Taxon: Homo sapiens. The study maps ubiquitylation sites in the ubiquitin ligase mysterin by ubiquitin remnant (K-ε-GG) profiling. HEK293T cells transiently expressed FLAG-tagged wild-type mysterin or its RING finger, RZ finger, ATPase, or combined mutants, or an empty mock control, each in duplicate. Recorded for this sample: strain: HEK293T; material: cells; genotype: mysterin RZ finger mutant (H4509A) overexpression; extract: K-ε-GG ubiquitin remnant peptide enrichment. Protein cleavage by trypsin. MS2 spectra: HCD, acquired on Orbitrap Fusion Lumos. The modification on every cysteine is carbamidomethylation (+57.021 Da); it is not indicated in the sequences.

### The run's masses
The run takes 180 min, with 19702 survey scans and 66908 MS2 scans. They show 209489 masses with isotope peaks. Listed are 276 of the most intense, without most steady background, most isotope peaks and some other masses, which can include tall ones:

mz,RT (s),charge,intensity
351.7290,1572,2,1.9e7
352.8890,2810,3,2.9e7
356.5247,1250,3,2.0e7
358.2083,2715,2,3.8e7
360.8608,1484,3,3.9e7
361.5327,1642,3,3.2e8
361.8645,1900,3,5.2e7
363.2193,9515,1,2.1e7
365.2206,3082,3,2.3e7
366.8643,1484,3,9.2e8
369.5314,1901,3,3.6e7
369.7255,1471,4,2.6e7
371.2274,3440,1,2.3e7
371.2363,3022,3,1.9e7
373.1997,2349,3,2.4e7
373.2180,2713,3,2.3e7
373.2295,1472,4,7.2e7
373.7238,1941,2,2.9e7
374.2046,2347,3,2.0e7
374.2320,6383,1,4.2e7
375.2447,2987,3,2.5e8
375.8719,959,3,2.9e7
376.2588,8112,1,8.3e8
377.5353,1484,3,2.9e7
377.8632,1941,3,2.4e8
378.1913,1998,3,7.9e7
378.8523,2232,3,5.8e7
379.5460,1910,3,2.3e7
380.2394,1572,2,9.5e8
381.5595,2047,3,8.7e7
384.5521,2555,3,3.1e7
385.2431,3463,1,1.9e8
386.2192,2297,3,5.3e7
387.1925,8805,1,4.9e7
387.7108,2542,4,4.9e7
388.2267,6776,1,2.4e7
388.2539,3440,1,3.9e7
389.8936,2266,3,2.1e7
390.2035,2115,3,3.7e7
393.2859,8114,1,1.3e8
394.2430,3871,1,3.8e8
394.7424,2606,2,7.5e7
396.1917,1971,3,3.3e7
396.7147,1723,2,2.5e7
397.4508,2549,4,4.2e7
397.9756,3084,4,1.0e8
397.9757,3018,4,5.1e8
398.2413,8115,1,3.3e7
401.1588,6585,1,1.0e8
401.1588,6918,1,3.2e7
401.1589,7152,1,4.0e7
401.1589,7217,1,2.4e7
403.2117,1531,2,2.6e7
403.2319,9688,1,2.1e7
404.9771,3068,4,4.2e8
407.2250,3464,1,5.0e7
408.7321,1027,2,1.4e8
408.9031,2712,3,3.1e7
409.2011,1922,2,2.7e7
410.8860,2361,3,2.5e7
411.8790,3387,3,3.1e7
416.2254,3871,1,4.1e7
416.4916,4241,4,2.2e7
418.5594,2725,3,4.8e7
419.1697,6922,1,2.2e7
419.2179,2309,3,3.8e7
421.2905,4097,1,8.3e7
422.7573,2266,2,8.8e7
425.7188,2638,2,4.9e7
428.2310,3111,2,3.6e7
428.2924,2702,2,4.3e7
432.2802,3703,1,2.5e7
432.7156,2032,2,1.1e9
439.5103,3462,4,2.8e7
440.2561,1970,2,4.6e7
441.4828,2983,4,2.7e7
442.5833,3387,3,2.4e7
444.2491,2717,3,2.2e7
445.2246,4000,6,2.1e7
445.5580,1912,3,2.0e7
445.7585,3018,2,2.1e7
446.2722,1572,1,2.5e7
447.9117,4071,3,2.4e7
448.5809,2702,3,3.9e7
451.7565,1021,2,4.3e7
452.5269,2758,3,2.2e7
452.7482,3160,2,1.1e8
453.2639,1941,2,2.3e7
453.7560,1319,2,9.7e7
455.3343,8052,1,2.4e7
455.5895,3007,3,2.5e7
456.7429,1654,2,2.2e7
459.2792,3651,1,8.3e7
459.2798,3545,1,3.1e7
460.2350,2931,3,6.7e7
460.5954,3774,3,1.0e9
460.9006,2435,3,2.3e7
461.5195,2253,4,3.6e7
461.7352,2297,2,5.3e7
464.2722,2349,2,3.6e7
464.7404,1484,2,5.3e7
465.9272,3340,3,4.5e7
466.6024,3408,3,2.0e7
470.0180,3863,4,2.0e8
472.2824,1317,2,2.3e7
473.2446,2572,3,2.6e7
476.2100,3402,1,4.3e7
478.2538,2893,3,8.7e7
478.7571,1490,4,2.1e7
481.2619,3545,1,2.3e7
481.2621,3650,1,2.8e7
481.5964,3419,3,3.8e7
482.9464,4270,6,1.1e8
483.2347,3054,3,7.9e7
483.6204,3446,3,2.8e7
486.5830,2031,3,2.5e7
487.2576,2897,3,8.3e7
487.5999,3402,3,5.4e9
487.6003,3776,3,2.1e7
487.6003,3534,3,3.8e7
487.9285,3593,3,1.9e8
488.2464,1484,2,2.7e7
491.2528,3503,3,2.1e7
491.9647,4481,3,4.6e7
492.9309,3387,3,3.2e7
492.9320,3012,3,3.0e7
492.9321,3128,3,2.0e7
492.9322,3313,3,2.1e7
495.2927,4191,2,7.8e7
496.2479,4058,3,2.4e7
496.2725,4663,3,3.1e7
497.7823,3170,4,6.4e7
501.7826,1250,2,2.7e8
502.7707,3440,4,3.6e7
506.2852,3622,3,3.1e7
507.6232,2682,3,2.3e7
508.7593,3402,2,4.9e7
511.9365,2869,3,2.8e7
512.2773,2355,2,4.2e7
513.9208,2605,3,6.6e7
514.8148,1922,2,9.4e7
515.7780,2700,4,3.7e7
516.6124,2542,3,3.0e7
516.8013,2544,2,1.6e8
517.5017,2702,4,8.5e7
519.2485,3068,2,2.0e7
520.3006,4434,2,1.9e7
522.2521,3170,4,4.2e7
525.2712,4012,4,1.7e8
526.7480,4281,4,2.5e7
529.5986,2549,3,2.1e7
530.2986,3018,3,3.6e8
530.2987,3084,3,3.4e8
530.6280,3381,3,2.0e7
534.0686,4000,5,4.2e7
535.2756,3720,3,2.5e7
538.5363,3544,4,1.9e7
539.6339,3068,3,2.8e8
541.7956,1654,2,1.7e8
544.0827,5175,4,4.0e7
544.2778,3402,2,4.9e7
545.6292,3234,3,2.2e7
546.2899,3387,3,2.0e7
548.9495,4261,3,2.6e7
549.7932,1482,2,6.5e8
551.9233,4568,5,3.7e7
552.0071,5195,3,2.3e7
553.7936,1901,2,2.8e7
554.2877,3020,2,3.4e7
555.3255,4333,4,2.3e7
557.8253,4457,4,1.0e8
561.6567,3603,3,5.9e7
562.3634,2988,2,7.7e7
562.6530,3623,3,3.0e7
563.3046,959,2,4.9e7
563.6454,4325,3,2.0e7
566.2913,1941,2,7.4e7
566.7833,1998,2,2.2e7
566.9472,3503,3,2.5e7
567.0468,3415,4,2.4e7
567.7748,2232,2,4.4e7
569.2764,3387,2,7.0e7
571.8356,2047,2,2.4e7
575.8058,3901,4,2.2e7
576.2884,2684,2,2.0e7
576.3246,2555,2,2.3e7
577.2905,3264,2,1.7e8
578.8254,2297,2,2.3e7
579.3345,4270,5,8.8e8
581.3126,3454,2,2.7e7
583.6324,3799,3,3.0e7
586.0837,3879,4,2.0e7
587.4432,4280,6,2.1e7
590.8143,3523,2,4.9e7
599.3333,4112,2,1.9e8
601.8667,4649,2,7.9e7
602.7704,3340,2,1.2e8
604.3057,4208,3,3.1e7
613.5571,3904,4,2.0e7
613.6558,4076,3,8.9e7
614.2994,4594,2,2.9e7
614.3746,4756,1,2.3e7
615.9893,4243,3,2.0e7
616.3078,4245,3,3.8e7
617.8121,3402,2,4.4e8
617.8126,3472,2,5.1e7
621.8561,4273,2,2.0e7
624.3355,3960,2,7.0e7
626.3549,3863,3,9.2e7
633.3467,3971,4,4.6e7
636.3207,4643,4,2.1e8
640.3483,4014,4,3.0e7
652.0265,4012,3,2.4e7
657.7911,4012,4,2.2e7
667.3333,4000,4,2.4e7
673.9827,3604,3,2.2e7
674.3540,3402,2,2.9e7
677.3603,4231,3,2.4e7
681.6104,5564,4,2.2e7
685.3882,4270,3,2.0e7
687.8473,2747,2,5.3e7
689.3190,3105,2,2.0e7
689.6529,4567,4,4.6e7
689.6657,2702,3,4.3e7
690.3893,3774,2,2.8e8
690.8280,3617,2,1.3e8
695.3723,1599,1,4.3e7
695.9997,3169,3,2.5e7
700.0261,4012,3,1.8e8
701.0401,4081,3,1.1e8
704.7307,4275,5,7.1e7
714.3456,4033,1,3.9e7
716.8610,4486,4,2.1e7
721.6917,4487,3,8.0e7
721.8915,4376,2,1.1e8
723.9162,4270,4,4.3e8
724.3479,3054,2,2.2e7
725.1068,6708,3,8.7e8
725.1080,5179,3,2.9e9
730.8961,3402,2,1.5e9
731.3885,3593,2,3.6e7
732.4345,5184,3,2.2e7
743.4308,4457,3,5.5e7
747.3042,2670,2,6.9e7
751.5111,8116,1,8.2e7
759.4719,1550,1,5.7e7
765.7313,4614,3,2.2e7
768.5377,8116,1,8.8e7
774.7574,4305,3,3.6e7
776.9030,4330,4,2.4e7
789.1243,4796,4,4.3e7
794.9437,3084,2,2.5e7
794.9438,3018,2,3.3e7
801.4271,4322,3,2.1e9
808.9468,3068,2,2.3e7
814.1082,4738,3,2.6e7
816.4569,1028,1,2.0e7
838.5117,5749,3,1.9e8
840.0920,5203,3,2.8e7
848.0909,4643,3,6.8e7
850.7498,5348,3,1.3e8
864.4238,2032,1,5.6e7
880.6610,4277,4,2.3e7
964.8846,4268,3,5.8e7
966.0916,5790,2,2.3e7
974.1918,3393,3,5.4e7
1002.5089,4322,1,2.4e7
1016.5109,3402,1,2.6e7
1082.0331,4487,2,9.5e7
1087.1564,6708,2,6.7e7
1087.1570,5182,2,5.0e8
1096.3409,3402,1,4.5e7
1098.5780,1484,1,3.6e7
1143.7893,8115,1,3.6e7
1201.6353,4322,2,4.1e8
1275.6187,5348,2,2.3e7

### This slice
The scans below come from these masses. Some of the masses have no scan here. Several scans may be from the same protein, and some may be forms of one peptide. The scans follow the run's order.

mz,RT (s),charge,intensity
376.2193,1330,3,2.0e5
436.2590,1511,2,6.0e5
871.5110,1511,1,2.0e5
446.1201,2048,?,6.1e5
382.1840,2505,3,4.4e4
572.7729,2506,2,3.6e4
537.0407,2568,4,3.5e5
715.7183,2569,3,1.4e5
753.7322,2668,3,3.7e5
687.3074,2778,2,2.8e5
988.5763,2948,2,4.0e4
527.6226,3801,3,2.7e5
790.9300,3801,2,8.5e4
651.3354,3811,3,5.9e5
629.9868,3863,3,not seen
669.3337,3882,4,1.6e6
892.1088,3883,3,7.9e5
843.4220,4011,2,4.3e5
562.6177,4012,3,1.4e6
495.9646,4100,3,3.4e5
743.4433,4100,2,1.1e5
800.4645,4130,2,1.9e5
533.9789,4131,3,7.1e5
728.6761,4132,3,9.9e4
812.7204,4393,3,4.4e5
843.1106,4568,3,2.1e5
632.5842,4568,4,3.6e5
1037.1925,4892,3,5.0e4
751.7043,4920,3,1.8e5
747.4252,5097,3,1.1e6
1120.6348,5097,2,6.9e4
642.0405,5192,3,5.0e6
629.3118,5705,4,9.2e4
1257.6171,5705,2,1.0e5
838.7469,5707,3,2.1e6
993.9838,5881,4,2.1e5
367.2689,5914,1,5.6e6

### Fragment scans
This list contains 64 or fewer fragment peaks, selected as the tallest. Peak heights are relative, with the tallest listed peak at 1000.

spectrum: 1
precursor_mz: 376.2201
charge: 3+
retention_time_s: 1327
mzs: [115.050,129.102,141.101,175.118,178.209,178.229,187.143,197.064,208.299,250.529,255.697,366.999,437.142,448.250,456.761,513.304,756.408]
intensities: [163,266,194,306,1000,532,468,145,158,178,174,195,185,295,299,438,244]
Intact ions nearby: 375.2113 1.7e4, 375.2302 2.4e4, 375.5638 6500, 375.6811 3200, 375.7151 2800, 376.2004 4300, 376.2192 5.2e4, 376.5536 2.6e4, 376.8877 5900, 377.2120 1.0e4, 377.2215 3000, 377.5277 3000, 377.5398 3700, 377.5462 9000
Call: no reliable match

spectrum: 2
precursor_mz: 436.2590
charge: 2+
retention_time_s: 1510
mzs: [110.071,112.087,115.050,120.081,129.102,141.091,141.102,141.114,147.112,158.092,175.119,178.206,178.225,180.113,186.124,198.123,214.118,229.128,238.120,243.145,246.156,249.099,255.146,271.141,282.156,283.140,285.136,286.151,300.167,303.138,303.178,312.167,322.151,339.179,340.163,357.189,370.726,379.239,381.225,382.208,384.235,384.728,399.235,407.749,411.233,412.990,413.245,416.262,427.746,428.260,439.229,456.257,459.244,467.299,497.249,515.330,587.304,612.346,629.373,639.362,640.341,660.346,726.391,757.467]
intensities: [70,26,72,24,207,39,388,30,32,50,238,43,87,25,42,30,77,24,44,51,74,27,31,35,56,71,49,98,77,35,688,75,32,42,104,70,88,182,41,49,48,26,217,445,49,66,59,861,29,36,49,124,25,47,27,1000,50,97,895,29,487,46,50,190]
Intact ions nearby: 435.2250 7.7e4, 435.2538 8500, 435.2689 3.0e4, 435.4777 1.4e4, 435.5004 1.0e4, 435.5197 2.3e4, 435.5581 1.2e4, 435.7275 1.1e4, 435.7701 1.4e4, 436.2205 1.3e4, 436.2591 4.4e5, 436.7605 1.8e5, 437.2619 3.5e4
Call: K[+114.0429]NVIGAR
Probability correct: 99%
Alternatives: nothing close
From: 14-3-3 protein epsilon (YWHAE, P62258)
Fragment assignments: 175.119 = y1 +R, 246.156 = y2 +A, 303.178 = y3 +G, 416.262 = y4 +I, 515.330 = y5 +V, 629.373 = y6 +N, 357.189 = b2 +K[+114.0429]N, 456.257 = b3 +V, 158.092 = y1-NH3, 229.128 = y2-NH3, 286.151 = y3-NH3, 399.235 = y4-NH3, 612.346 = y6-NH3, 339.179 = b2-H2O, 340.163 = b2-NH3, 439.229 = b3-NH3, 428.260 = a3, 427.746 = precursor-NH3 2+, 186.124 = NV-CO internal, 214.118 = NV internal, 112.087 = R-NH3 immonium

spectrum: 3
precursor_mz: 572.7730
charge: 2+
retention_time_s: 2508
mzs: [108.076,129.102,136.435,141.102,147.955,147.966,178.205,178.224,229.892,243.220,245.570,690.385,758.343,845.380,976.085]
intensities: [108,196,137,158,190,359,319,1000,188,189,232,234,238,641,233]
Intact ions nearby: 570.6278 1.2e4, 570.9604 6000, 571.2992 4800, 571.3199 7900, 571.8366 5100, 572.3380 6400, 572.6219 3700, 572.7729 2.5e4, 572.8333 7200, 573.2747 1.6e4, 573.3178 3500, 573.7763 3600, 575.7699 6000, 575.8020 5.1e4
Call: GK[+114.0429]SSFFSDR
Probability correct: 90%
Alternatives: nothing close
From: ATP-dependent RNA helicase DDX3X (DDX3X, O00571)
Fragment assignments: 758.343 = y6, 845.380 = y7 +S

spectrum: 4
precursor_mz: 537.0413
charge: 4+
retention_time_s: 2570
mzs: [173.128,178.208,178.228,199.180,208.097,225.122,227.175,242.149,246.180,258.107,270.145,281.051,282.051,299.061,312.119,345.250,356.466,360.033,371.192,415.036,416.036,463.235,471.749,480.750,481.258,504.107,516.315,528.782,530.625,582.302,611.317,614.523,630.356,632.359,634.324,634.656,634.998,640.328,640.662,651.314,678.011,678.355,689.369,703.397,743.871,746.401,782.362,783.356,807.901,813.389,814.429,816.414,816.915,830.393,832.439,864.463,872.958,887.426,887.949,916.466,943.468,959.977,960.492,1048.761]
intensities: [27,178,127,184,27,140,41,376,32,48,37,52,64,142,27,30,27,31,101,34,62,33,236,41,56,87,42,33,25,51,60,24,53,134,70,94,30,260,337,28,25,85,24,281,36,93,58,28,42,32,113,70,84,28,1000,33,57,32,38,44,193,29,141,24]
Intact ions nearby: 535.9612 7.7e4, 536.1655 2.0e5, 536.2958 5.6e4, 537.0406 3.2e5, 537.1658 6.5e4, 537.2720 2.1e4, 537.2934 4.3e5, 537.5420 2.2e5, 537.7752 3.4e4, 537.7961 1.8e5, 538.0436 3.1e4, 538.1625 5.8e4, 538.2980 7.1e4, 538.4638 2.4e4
Call: IISSIEQKEENKGGEDKLK
Probability correct: 90%
Alternatives: nothing close
From: 14-3-3 protein epsilon (YWHAE, P62258)
Fragment assignments: 632.359 = y5, 746.401 = y7 +GG, 816.414 = y14 2+, 872.958 = y15 2+ +I, 582.302 = y15 3+, 916.466 = y16 2+ +S, 611.317 = y16 3+, 959.977 = y17 2+ +S, 640.328 = y17 3+, 678.011 = y18 3+ +I, 227.175 = b2 +II, 943.468 = b17 2+, 807.901 = y14-NH3 2+, 813.389 = b15-NH3 2+, 199.180 = a2, 640.662 = y17 3+ 13C, 816.915 = y14 2+ 13C
Another precursor seems to contribute: IQEAGTEVVK, charge 2, m/z 537.30; its peaks: 242.149 = b2, 246.180 = y2, 345.250 = y3, 371.192 = b3, 703.397 = y7, 832.439 = y8, 960.492 = y9

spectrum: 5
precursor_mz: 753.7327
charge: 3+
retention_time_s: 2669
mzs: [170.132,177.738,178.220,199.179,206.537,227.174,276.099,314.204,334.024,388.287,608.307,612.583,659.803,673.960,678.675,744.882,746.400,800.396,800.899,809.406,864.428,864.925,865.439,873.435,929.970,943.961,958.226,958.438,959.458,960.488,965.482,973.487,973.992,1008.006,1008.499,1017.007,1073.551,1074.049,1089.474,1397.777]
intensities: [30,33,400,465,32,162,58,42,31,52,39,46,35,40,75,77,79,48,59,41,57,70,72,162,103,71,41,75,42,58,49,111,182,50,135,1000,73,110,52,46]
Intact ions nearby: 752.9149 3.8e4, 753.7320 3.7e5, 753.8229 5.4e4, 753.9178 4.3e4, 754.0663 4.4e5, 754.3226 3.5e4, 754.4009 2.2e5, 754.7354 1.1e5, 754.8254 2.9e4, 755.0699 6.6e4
Against scan 4, the neutral mass is about 114.04 Da heavier. Recurring here: that scan's b2 and y7. Shifted by that mass, divided by the ion's charge: scan 4's y14 2+ to 873.435, y15 2+ to 929.970, y16 2+ to 973.487, y17 2+ to 1017.007.
Call: IISSIEQKEENK[+114.0429]GGEDKLK
Probability correct: 50%
Alternatives: IISSIEQK[+114.0429]EENKGGEDKLK, 35%
The site of the modification is ambiguous.
From: 14-3-3 protein epsilon (YWHAE, P62258)
Fragment assignments (top candidate): 388.287 = y3 +KLK, 746.400 = y7, 744.882 = y12 2+, 873.435 = y14 2+ +EQ, 929.970 = y15 2+ +I, 973.487 = y16 2+ +S, 1017.007 = y17 2+ +S, 1073.551 = y18 2+ +I, 227.174 = b2 +II, 314.204 = b3 +S, 800.396 = y13-NH3 2+, 864.428 = y14-H2O 2+, 864.925 = y14-NH3 2+, 1008.006 = y17-H2O 2+, 1008.499 = y17-NH3 2+, 199.179 = a2, 800.899 = y13-NH3 2+ 13C, 973.992 = y16 2+ 13C, 1074.049 = y18 2+ 13C

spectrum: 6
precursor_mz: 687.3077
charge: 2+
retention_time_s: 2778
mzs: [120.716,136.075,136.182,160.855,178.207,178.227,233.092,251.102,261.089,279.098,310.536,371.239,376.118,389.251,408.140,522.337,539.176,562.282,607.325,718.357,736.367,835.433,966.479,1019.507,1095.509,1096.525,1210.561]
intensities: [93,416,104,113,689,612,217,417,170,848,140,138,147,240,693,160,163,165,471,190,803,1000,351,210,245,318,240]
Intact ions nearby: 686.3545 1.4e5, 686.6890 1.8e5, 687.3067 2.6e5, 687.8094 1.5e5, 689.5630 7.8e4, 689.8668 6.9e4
Call: YDEMVESMK[+114.0429]K
Probability correct: 60%
Alternatives: YDEMVESMKK[+114.0429], 35%
The site of the modification is ambiguous.
From: 14-3-3 protein epsilon (YWHAE, P62258)
Fragment assignments (top candidate): 389.251 = y2 +K[+114.0429]K, 607.325 = y4 +SM, 736.367 = y5 +E, 835.433 = y6 +V, 966.479 = y7 +M, 1095.509 = y8 +E, 1210.561 = y9 +D, 279.098 = b2 +YD, 408.140 = b3 +E, 539.176 = b4 +M, 371.239 = y2-H2O, 718.357 = y5-H2O, 261.089 = b2-H2O, 251.102 = a2, 376.118 = DEM internal, 136.075 = Y immonium

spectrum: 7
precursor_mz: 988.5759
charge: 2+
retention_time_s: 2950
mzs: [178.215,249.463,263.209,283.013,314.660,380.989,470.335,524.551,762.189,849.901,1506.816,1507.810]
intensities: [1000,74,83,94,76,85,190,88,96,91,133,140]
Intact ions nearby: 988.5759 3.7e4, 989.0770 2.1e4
Call: YTRPTPVQK[+114.0429]HAIPIIK
Probability correct: 60%
Alternatives: nothing close
From: ATP-dependent RNA helicase DDX3X (DDX3X, O00571) (or a close relative), if the peptide is right
Fragment assignments: 470.335 = y4, 1506.816 = b12, 1507.810 = b12 13C

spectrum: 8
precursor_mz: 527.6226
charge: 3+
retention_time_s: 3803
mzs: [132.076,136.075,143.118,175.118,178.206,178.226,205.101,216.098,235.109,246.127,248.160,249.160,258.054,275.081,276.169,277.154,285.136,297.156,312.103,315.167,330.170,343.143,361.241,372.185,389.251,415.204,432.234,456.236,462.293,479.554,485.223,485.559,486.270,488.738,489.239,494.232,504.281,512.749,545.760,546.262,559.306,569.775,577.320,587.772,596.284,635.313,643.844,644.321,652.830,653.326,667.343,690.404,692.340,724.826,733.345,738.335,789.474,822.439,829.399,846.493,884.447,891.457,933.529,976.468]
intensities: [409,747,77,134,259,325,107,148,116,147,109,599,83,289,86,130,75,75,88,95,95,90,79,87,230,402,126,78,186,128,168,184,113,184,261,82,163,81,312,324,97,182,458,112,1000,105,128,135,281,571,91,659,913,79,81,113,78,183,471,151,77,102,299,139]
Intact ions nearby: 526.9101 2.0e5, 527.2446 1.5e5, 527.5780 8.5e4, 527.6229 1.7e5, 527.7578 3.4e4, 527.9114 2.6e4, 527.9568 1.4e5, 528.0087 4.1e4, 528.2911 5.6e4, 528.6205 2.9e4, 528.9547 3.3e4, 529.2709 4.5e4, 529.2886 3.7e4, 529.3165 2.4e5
Call: YLEK[+114.0429]SGVLDTLTK
Probability correct: 99%
Alternatives: nothing close
From: c-Myc-binding protein (MYCBP, Q99417)
Fragment assignments: 248.160 = y2 +TK, 361.241 = y3 +L, 462.293 = y4 +T, 577.320 = y5 +D, 690.404 = y6 +L, 789.474 = y7 +V, 846.493 = y8 +G, 933.529 = y9 +S, 277.154 = b2 +YL, 891.457 = b7, 667.343 = b11 2+, 559.306 = y5-H2O, 643.844 = y11-H2O 2+, 249.160 = a2, 486.270 = K[+114.0429]SGV internal, 136.075 = Y immonium
Another precursor seems to contribute: NCLTNFHGMDLTR, charge 3, m/z 526.91; its peaks: 175.118 = y1, 275.081 = b2, 389.251 = y3, 504.281 = y4, 692.340 = y6, 829.399 = y7, 976.468 = y8

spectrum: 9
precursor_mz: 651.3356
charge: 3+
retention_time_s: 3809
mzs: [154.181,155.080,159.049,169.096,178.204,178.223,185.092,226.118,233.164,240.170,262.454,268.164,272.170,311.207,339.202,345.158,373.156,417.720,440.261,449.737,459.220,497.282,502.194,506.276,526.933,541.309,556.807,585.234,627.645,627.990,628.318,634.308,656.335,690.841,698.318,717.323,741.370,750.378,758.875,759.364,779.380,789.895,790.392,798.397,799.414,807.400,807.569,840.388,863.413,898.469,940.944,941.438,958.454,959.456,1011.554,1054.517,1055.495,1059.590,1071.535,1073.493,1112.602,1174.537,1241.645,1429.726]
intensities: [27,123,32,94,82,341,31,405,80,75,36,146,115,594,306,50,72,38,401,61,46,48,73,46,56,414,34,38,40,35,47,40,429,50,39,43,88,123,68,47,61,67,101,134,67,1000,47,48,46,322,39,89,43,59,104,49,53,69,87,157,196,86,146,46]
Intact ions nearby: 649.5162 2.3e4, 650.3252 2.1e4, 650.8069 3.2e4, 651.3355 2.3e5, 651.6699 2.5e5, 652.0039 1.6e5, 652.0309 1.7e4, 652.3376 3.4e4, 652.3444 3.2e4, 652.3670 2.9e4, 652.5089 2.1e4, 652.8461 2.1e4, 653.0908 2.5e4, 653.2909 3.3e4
Call: APGIPSGMETLK[+114.0429]DTPAPR
Probability correct: 99%
Alternatives: nothing close
From: Sulfotransferase 1A1 (SULT1A1, P50225)
Fragment assignments: 272.170 = y2 +PR, 440.261 = y4 +PA, 541.309 = y5 +T, 656.335 = y6 +D, 898.469 = y7 +K[+114.0429], 449.737 = y7 2+, 1011.554 = y8 +L, 506.276 = y8 2+, 1112.602 = y9 +T, 556.807 = y9 2+, 1241.645 = y10 +E, 758.875 = y13 2+ +SGM, 807.400 = y14 2+ +P, 169.096 = b2 +AP, 226.118 = b3 +G, 339.202 = b4 +I, 840.388 = b9, 941.438 = b10 +T, 1054.517 = b11 +L, 497.282 = y8-H2O 2+, 798.397 = y14-H2O 2+, 311.207 = a4, 155.080 = PG internal, 185.092 = PS internal, 268.164 = PGI internal, 373.156 = PSGM internal, 459.220 = K[+114.0429]DT internal, 502.194 = PSGME internal

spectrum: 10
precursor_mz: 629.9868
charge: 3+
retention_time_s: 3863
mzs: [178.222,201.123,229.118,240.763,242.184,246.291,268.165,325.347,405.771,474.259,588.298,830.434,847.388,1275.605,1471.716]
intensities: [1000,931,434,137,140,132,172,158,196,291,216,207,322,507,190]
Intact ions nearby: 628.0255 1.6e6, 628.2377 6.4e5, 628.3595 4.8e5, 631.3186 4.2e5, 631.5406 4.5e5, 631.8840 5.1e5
Call: DIATIVADK[+114.0429]CVNPETK
Probability correct: 90%
Alternatives: nothing close
From: Ribosome maturation protein SBDS (SBDS, Q9Y3A5)
Fragment assignments: 474.259 = y4, 588.298 = y5 +N, 847.388 = y7 +CV, 1275.605 = y10 +ADK[+114.0429], 830.434 = y14 2+, 229.118 = b2 +DI, 201.123 = a2

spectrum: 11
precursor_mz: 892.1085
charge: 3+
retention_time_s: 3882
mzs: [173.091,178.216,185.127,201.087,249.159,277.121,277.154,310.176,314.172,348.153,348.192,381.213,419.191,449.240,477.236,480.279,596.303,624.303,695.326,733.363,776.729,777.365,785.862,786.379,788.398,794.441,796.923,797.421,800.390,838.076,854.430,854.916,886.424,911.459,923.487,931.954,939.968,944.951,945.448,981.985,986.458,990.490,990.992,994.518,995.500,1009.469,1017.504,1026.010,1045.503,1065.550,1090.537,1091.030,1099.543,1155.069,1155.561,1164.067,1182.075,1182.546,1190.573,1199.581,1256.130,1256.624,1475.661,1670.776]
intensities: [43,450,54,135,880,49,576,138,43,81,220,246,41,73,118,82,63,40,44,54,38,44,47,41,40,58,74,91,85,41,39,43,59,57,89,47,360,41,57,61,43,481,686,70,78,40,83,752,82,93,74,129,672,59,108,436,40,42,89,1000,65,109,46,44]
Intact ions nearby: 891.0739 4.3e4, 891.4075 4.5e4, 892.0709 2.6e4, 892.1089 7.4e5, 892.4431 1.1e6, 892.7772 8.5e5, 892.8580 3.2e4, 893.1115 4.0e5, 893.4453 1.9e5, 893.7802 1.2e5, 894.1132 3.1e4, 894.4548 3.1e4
Call: YLAEFATGNDRK[+114.0429]EAAENSLVAYK
Probability correct: 99%
Alternatives: nothing close
From: 14-3-3 protein epsilon (YWHAE, P62258)
Fragment assignments: 310.176 = y2 +YK, 381.213 = y3 +A, 480.279 = y4 +V, 794.441 = y7 +NSL, 923.487 = y8 +E, 994.518 = y9 +A, 1065.550 = y10 +A, 796.923 = y13 2+ +RK[+114.0429]E, 854.430 = y14 2+ +D, 911.459 = y15 2+ +N, 939.968 = y16 2+ +G, 990.490 = y17 2+ +T, 1026.010 = y18 2+ +A, 1099.543 = y19 2+ +F, 1164.067 = y20 2+ +E, 1199.581 = y21 2+ +A, 1256.130 = y22 2+ +L, 277.154 = b2 +YL, 348.192 = b3 +A, 477.236 = b4 +E, 624.303 = b5 +F, 788.398 = y13-NH3 2+, 981.985 = y17-NH3 2+, 1017.504 = y18-NH3 2+, 1090.537 = y19-H2O 2+, 1091.030 = y19-NH3 2+, 1155.069 = y20-H2O 2+, 1155.561 = y20-NH3 2+, 1190.573 = y21-H2O 2+, 249.159 = a2, 449.240 = a4, 596.303 = a5, 886.424 = precursor-NH3 3+, 173.091 = AT internal, 185.127 = LA internal, 201.087 = AE internal, 314.172 = LAE internal, 348.153 = AEF internal, 419.191 = AEFA internal, 797.421 = y13 2+ 13C, 990.992 = y17 2+ 13C, 1256.624 = y22 2+ 13C

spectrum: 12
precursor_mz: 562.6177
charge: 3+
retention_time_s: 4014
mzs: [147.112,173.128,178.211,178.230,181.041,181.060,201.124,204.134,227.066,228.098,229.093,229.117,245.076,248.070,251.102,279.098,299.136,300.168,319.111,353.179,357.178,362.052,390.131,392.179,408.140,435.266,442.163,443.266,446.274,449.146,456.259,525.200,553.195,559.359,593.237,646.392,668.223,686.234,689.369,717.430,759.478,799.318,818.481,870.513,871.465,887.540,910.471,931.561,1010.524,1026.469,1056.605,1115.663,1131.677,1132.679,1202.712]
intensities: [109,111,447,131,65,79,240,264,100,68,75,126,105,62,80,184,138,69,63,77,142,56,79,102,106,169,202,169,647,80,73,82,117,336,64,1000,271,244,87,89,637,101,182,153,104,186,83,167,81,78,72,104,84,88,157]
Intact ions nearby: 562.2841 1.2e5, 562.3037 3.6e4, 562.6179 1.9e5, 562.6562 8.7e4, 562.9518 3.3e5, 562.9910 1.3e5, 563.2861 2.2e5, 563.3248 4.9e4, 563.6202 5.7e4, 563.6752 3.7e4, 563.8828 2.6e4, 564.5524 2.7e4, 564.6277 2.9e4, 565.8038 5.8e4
Call: EDYYDIQLSIK[+114.0429]GK
Probability correct: 99%
Alternatives: nothing close
From: Ubiquitin carboxyl-terminal hydrolase 7 (USP7, Q93009)
Fragment assignments: 147.112 = y1 +K, 204.134 = y2 +G, 446.274 = y3 +K[+114.0429], 559.359 = y4 +I, 646.392 = y5 +S, 759.478 = y6 +L, 887.540 = y7 +Q, 1115.663 = y9 +DI, 245.076 = b2 +ED, 408.140 = b3 +Y, 686.234 = b5 +YD, 799.318 = b6 +I, 870.513 = y7-NH3, 435.266 = y7-H2O 2+, 227.066 = b2-H2O, 390.131 = b3-H2O, 553.195 = b4-H2O, 668.223 = b5-H2O, 173.128 = LS-CO internal, 201.124 = LS internal, 229.117 = DI internal, 251.102 = DY-CO internal, 279.098 = DY internal, 300.168 = K[+114.0429]G internal, 357.178 = DIQ internal, 442.163 = DYY internal, 443.266 = SIK[+114.0429] internal

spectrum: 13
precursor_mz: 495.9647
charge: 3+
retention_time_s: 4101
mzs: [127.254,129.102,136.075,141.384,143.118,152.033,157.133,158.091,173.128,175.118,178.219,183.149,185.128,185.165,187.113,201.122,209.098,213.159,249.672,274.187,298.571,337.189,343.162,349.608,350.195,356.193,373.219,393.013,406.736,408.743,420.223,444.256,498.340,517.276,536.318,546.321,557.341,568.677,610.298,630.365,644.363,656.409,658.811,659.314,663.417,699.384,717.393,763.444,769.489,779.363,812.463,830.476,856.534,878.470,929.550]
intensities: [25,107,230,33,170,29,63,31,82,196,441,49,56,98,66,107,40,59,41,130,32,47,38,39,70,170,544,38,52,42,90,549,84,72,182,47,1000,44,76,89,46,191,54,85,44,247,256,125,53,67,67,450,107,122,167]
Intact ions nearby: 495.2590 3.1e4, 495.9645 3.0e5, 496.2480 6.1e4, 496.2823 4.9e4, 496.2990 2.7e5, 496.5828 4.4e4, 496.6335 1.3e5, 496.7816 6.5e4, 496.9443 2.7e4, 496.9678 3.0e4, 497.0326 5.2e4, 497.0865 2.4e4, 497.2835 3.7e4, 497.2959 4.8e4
Call: KQYPISLVLAPTR
Probability correct: 99%
Alternatives: nothing close
From: ATP-dependent RNA helicase DDX3X (DDX3X, O00571) (or a close relative)
Fragment assignments: 175.118 = y1 +R, 373.219 = y3 +PT, 187.113 = y3 2+, 444.256 = y4 +A, 557.341 = y5 +L, 656.409 = y6 +V, 769.489 = y7 +L, 420.223 = b3 +KQY, 517.276 = b4 +P, 630.365 = b5 +I, 717.393 = b6 +S, 830.476 = b7 +L, 929.550 = b8 +V, 158.091 = y1-NH3, 356.193 = y3-NH3, 699.384 = b6-H2O, 350.195 = b6-H2O 2+, 812.463 = b7-H2O, 406.736 = b7-H2O 2+, 157.133 = LA-CO internal, 173.128 = IS-CO internal, 185.128 = LA internal, 185.165 = LV-CO internal, 201.122 = IS internal, 213.159 = LV internal, 136.075 = Y immonium

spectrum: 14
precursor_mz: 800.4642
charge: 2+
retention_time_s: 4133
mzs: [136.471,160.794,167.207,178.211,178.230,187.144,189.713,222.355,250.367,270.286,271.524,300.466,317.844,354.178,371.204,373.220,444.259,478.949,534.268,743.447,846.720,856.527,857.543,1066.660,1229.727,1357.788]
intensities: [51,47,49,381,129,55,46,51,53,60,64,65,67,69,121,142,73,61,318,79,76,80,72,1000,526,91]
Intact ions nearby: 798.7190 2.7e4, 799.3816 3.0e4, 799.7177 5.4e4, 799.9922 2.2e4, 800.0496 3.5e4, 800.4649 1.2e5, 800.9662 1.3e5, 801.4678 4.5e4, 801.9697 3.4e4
Compared with scan 13, the neutral mass is about 114.04 Da heavier. The peaks in common include that scan's y3 and y4. Moved by the same mass: that scan's b3 to 534.268.
Call: K[+114.0429]QYPISLVLAPTR
Probability correct: 99%
Alternatives: nothing close
From: ATP-dependent RNA helicase DDX3X (DDX3X, O00571) (or a close relative)
Fragment assignments: 373.220 = y3 +PTR, 444.259 = y4 +A, 856.527 = y8, 1066.660 = y10 +PI, 1229.727 = y11 +Y, 1357.788 = y12 +Q, 371.204 = b2 +K[+114.0429]Q, 534.268 = b3 +Y, 354.178 = b2-NH3

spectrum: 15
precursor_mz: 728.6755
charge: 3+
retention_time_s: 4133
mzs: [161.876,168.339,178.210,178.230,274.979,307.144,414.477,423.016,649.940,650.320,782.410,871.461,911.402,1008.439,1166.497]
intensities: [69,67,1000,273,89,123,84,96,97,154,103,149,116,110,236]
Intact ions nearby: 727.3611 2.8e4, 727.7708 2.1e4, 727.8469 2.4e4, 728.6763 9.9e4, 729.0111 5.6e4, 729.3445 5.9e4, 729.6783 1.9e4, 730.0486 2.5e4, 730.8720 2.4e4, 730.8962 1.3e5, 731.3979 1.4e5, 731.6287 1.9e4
Call: K[+114.0429]EDLISAFGTDDQTEICK
Probability correct: 90%
Alternatives: nothing close
From: Ribosome maturation protein SBDS (SBDS, Q9Y3A5)
Fragment assignments: 307.144 = y2 +CK, 650.320 = y5 +TEI, 1008.439 = y8 +DDQ, 1166.497 = y10 +GT, 871.461 = b7, 782.410 = b6-H2O

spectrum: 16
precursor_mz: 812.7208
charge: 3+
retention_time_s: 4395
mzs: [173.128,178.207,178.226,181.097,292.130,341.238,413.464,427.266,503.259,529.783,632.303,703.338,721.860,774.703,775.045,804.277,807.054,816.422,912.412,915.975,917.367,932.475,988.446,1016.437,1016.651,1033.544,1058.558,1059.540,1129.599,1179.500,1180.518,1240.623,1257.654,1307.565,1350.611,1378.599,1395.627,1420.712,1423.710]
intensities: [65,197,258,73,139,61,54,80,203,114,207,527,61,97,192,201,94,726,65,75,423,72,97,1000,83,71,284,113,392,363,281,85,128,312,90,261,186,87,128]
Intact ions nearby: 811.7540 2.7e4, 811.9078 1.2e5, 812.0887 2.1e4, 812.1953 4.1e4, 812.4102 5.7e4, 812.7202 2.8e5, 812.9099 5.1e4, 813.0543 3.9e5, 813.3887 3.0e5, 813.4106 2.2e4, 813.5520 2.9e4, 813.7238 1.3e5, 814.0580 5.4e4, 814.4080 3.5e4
Call: [+42.0106]-MDDREDLVYQAK[+114.0429]LAEQAER
Probability correct: 99%
Alternatives: nothing close
From: 14-3-3 protein epsilon (YWHAE, P62258)
Fragment assignments: 503.259 = y4, 632.303 = y5 +E, 703.338 = y6 +A, 816.422 = y7 +L, 1058.558 = y8 +K[+114.0429], 529.783 = y8 2+, 1129.599 = y9 +A, 1257.654 = y10 +Q, 1420.712 = y11 +Y, 804.277 = b6, 917.367 = b7 +L, 1016.437 = b8 +V, 1179.500 = b9 +Y, 1307.565 = b10 +Q, 1378.599 = b11 +A, 1240.623 = y10-NH3, 988.446 = a8, 292.130 = YQ internal, 427.266 = AK[+114.0429]L internal

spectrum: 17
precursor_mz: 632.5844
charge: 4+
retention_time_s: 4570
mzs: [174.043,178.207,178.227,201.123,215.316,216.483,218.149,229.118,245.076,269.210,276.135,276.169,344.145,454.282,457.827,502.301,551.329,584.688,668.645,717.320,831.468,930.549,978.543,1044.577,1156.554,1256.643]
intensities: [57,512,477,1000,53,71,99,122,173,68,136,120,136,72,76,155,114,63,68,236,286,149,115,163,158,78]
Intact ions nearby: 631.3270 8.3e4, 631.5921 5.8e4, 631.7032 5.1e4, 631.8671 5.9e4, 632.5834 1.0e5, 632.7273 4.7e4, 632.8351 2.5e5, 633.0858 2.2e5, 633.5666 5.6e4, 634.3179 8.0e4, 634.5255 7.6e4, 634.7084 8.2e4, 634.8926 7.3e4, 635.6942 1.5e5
Call: DLDEVLQTHSVFVNVSK[+114.0429]GQVAK
Probability correct: 90%
Alternatives: nothing close
From: Ribosome maturation protein SBDS (SBDS, Q9Y3A5)
Fragment assignments: 218.149 = y2 +AK, 502.301 = y5 +GQV, 831.468 = y7 +SK[+114.0429], 930.549 = y8 +V, 1044.577 = y9 +N, 978.543 = y17 2+, 229.118 = b2 +DL, 344.145 = b3 +D, 201.123 = a2, 245.076 = DE internal

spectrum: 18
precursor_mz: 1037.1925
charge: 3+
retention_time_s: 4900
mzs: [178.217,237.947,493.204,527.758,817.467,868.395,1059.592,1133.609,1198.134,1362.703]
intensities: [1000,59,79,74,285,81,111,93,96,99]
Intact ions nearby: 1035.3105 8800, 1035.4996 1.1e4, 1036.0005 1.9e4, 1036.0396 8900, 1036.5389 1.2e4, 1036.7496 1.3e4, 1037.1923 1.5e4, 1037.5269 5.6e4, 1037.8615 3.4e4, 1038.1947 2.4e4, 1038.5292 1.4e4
Call: EAAENSLVAYK[+114.0429]AASDIAMTELPPTHPIR
Probability correct: 60%
Alternatives: nothing close
From: 14-3-3 protein epsilon (YWHAE, P62258), if the peptide is right
Fragment assignments: 817.467 = y7, 1059.592 = y9 +EL, 1362.703 = y12 +AMT, 1198.134 = y21 2+, 868.395 = b9-NH3

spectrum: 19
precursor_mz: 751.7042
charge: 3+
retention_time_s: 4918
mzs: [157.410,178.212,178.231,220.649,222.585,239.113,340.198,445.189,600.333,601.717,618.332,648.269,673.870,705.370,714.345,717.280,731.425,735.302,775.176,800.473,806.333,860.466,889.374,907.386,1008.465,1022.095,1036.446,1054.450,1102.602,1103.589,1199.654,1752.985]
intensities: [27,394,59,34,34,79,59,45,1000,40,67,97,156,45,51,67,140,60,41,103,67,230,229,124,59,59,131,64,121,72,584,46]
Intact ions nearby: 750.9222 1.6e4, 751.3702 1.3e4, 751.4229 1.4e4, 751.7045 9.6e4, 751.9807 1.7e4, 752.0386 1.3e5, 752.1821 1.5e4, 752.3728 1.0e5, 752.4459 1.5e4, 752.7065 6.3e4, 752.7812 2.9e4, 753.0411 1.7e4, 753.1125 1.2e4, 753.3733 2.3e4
Call: HTMMFSATFPK[+114.0429]EIQMLAR
Probability correct: 99%
Alternatives: nothing close
From: ATP-dependent RNA helicase DDX3X (DDX3X, O00571) (or a close relative)
Fragment assignments: 618.332 = y5, 731.425 = y6 +I, 860.466 = y7 +E, 1102.602 = y8 +K[+114.0429], 1199.654 = y9 +P, 600.333 = y9 2+, 673.870 = y10 2+ +F, 239.113 = b2 +HT, 648.269 = b5 +MMF, 735.302 = b6 +S, 806.333 = b7 +A, 907.386 = b8 +T, 1054.450 = b9 +F, 717.280 = b6-H2O, 889.374 = b8-H2O, 445.189 = b8-H2O 2+, 1036.446 = b9-H2O, 340.198 = PK[+114.0429] internal

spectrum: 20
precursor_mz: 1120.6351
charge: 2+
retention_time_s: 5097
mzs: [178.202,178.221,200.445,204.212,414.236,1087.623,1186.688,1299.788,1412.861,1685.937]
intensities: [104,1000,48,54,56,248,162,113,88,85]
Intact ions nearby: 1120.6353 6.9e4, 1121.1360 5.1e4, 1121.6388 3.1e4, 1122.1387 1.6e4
Call: AIAEGLGSELLVGTTK[+114.0429]NALLR
Probability correct: 90%
Alternatives: nothing close
From: Echinoderm microtubule-associated protein-like 3 (EML3, Q32P44)
Fragment assignments: 1087.623 = y9, 1186.688 = y10 +V, 1299.788 = y11 +L, 1412.861 = y12 +L, 1685.937 = y15 +GSE

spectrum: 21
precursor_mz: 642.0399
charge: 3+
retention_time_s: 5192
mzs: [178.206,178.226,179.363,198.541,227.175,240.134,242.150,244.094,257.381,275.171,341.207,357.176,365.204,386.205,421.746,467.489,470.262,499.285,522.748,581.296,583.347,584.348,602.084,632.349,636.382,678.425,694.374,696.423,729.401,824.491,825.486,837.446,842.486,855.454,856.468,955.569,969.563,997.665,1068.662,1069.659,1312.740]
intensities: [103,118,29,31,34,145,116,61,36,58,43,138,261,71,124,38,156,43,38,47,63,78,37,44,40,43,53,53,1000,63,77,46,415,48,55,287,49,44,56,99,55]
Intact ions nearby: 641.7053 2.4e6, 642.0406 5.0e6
Call: MQEVKIILTHLLSDKR
Probability correct: 60%
Alternatives: nothing close
From: ADP-ribosylation factor-like protein 13A (ARL13A, Q5H913), if the peptide is right
Fragment assignments: 729.401 = b6, 365.204 = b6 2+, 842.486 = b7 +I, 421.746 = b7 2+, 955.569 = b8 +L, 824.491 = y14-NH3 2+, 227.175 = II internal, 357.176 = QEV internal

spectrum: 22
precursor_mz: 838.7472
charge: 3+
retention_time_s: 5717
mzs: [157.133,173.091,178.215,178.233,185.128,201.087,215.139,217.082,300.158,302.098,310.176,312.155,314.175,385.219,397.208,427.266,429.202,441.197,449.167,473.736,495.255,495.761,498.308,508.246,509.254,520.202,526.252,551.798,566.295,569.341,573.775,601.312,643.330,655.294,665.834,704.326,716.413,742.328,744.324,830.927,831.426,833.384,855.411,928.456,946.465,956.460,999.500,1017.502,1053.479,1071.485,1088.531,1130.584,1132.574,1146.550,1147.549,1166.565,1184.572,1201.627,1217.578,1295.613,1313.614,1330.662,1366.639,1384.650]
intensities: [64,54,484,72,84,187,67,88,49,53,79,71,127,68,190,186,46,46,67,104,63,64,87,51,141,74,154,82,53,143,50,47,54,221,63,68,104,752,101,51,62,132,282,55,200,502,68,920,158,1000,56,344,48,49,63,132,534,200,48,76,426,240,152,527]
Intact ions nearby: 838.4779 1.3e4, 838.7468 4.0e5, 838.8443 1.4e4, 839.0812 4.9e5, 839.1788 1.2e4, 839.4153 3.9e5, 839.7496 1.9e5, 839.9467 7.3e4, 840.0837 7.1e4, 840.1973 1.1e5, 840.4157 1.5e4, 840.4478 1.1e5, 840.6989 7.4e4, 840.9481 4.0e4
Call: LAK[+114.0429]AAFDDAIAELDTLSEESYK
Probability correct: 99%
Alternatives: nothing close
From: 14-3-3 protein epsilon (YWHAE, P62258)
Fragment assignments: 310.176 = y2 +YK, 397.208 = y3 +S, 526.252 = y4 +E, 655.294 = y5 +E, 742.328 = y6 +S, 855.411 = y7 +L, 956.460 = y8 +T, 1071.485 = y9 +D, 1184.572 = y10 +L, 1313.614 = y11 +E, 1384.650 = y12 +A, 185.128 = b2 +LA, 427.266 = b3 +K[+114.0429], 498.308 = b4 +A, 569.341 = b5 +A, 716.413 = b6 +F, 946.465 = b8 +DD, 473.736 = b8 2+, 1017.502 = b9 +A, 509.254 = b9 2+, 1130.584 = b10 +I, 1201.627 = b11 +A, 601.312 = b11 2+, 1330.662 = b12 +E, 665.834 = b12 2+, 508.246 = y4-H2O, 1053.479 = y9-H2O, 1166.565 = y10-H2O, 1295.613 = y11-H2O, 1366.639 = y12-H2O, 928.456 = b8-H2O, 999.500 = b9-H2O, 157.133 = a2, 173.091 = AE-CO internal, 201.087 = AE internal, 215.139 = TL internal, 217.082 = DT internal, 300.158 = DAI internal, 302.098 = DDA internal, 385.219 = AK[+114.0429]A internal, 429.202 = AELD internal, 449.167 = AFDD internal

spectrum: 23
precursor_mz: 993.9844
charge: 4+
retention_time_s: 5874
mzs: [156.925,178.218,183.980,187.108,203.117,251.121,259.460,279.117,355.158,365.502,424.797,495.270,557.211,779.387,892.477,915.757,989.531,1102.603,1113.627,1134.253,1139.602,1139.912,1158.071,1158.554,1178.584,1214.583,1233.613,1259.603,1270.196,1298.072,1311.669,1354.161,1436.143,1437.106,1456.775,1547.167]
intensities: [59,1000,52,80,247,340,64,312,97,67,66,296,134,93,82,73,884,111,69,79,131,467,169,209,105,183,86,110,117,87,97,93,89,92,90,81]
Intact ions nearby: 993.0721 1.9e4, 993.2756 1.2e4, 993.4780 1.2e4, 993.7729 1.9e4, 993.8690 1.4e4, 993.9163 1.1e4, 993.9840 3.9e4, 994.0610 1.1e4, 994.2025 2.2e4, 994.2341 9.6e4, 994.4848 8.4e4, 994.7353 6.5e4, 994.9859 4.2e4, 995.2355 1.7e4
Call: FMYDPQTDQNIK[+114.0429]INDRFEFPEQLPLDEFLQK
Probability correct: 60%
Alternatives: nothing close
From: Ubiquitin carboxyl-terminal hydrolase 7 (USP7, Q93009), if the peptide is right
Fragment assignments: 779.387 = y6, 892.477 = y7 +L, 989.531 = y8 +P, 495.270 = y8 2+, 1102.603 = y9 +L, 1456.775 = y12 +PEQ, 279.117 = b2 +FM, 557.211 = b4 +YD, 1436.143 = b22 2+, 251.121 = a2

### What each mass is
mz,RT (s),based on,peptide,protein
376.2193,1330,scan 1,unassigned,-
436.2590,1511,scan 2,K[+114.0429]NVIGAR,YWHAE
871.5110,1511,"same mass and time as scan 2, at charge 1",K[+114.0429]NVIGAR,YWHAE
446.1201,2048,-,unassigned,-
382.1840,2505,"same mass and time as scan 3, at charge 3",GK[+114.0429]SSFFSDR,DDX3X
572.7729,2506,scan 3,GK[+114.0429]SSFFSDR,DDX3X
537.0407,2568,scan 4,IISSIEQKEENKGGEDKLK,YWHAE
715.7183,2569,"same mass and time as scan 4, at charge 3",IISSIEQKEENKGGEDKLK,YWHAE
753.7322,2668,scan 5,IISSIEQKEENK[+114.0429]GGEDKLK (site uncertain),YWHAE
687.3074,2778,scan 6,YDEMVESMK[+114.0429]K (site uncertain),YWHAE
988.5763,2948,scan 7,YTRPTPVQK[+114.0429]HAIPIIK (uncertain),"DDX3X (or a close relative), if the peptide is right"
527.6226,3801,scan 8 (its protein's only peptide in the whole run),YLEK[+114.0429]SGVLDTLTK,MYCBP (rests on one peptide)
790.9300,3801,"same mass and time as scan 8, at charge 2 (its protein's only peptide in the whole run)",YLEK[+114.0429]SGVLDTLTK,MYCBP (rests on one peptide)
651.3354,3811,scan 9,APGIPSGMETLK[+114.0429]DTPAPR,SULT1A1
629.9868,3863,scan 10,DIATIVADK[+114.0429]CVNPETK,SBDS
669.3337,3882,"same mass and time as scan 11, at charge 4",YLAEFATGNDRK[+114.0429]EAAENSLVAYK,YWHAE
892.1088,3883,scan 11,YLAEFATGNDRK[+114.0429]EAAENSLVAYK,YWHAE
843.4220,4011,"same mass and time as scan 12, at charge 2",EDYYDIQLSIK[+114.0429]GK,USP7
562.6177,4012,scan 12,EDYYDIQLSIK[+114.0429]GK,USP7
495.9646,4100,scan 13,KQYPISLVLAPTR,DDX3X (or a close relative)
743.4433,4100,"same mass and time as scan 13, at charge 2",KQYPISLVLAPTR,DDX3X (or a close relative)
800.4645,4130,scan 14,K[+114.0429]QYPISLVLAPTR,DDX3X (or a close relative)
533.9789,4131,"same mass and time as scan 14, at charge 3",K[+114.0429]QYPISLVLAPTR,DDX3X (or a close relative)
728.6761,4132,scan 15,K[+114.0429]EDLISAFGTDDQTEICK,SBDS
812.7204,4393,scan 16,[+42.0106]-MDDREDLVYQAK[+114.0429]LAEQAER,YWHAE
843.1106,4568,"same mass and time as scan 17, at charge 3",DLDEVLQTHSVFVNVSK[+114.0429]GQVAK,SBDS
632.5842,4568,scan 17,DLDEVLQTHSVFVNVSK[+114.0429]GQVAK,SBDS
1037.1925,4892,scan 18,EAAENSLVAYK[+114.0429]AASDIAMTELPPTHPIR (uncertain),"YWHAE, if the peptide is right"
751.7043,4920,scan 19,HTMMFSATFPK[+114.0429]EIQMLAR,DDX3X (or a close relative)
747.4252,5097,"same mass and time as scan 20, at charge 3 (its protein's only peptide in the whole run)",AIAEGLGSELLVGTTK[+114.0429]NALLR,EML3 (rests on one peptide)
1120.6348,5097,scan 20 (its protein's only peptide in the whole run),AIAEGLGSELLVGTTK[+114.0429]NALLR,EML3 (rests on one peptide)
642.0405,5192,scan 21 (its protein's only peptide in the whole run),MQEVKIILTHLLSDKR (uncertain),"ARL13A, if the peptide is right (rests on one peptide)"
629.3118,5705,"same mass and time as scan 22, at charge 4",LAK[+114.0429]AAFDDAIAELDTLSEESYK,YWHAE
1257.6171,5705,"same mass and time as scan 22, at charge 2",LAK[+114.0429]AAFDDAIAELDTLSEESYK,YWHAE
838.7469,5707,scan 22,LAK[+114.0429]AAFDDAIAELDTLSEESYK,YWHAE
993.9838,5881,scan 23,FMYDPQTDQNIK[+114.0429]INDRFEFPEQLPLDEFLQK (uncertain),"USP7, if the peptide is right"
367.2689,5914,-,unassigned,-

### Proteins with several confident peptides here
- Scans 2, 4, 5, 6, 11, 16 and 22: 6 peptides of 14-3-3 protein epsilon (YWHAE, P62258). These scans cover residues 1-29, 50-56, 62-80, 131-153 and 194-215 of its 255 residues. Scan 18 may belong here too.
- Scans 3, 13, 14 and 19: 3 peptides of ATP-dependent RNA helicase DDX3X (DDX3X, O00571). These scans cover residues 80-88, 264-276 and 377-394 of its 662 residues. 2 of the peptides could also come from a close relative. Scan 7 may belong here too.
- Scans 10, 15 and 17: 3 peptides of Ribosome maturation protein SBDS (SBDS, Q9Y3A5). These scans cover residues 46-85 and 110-125 of its 250 residues.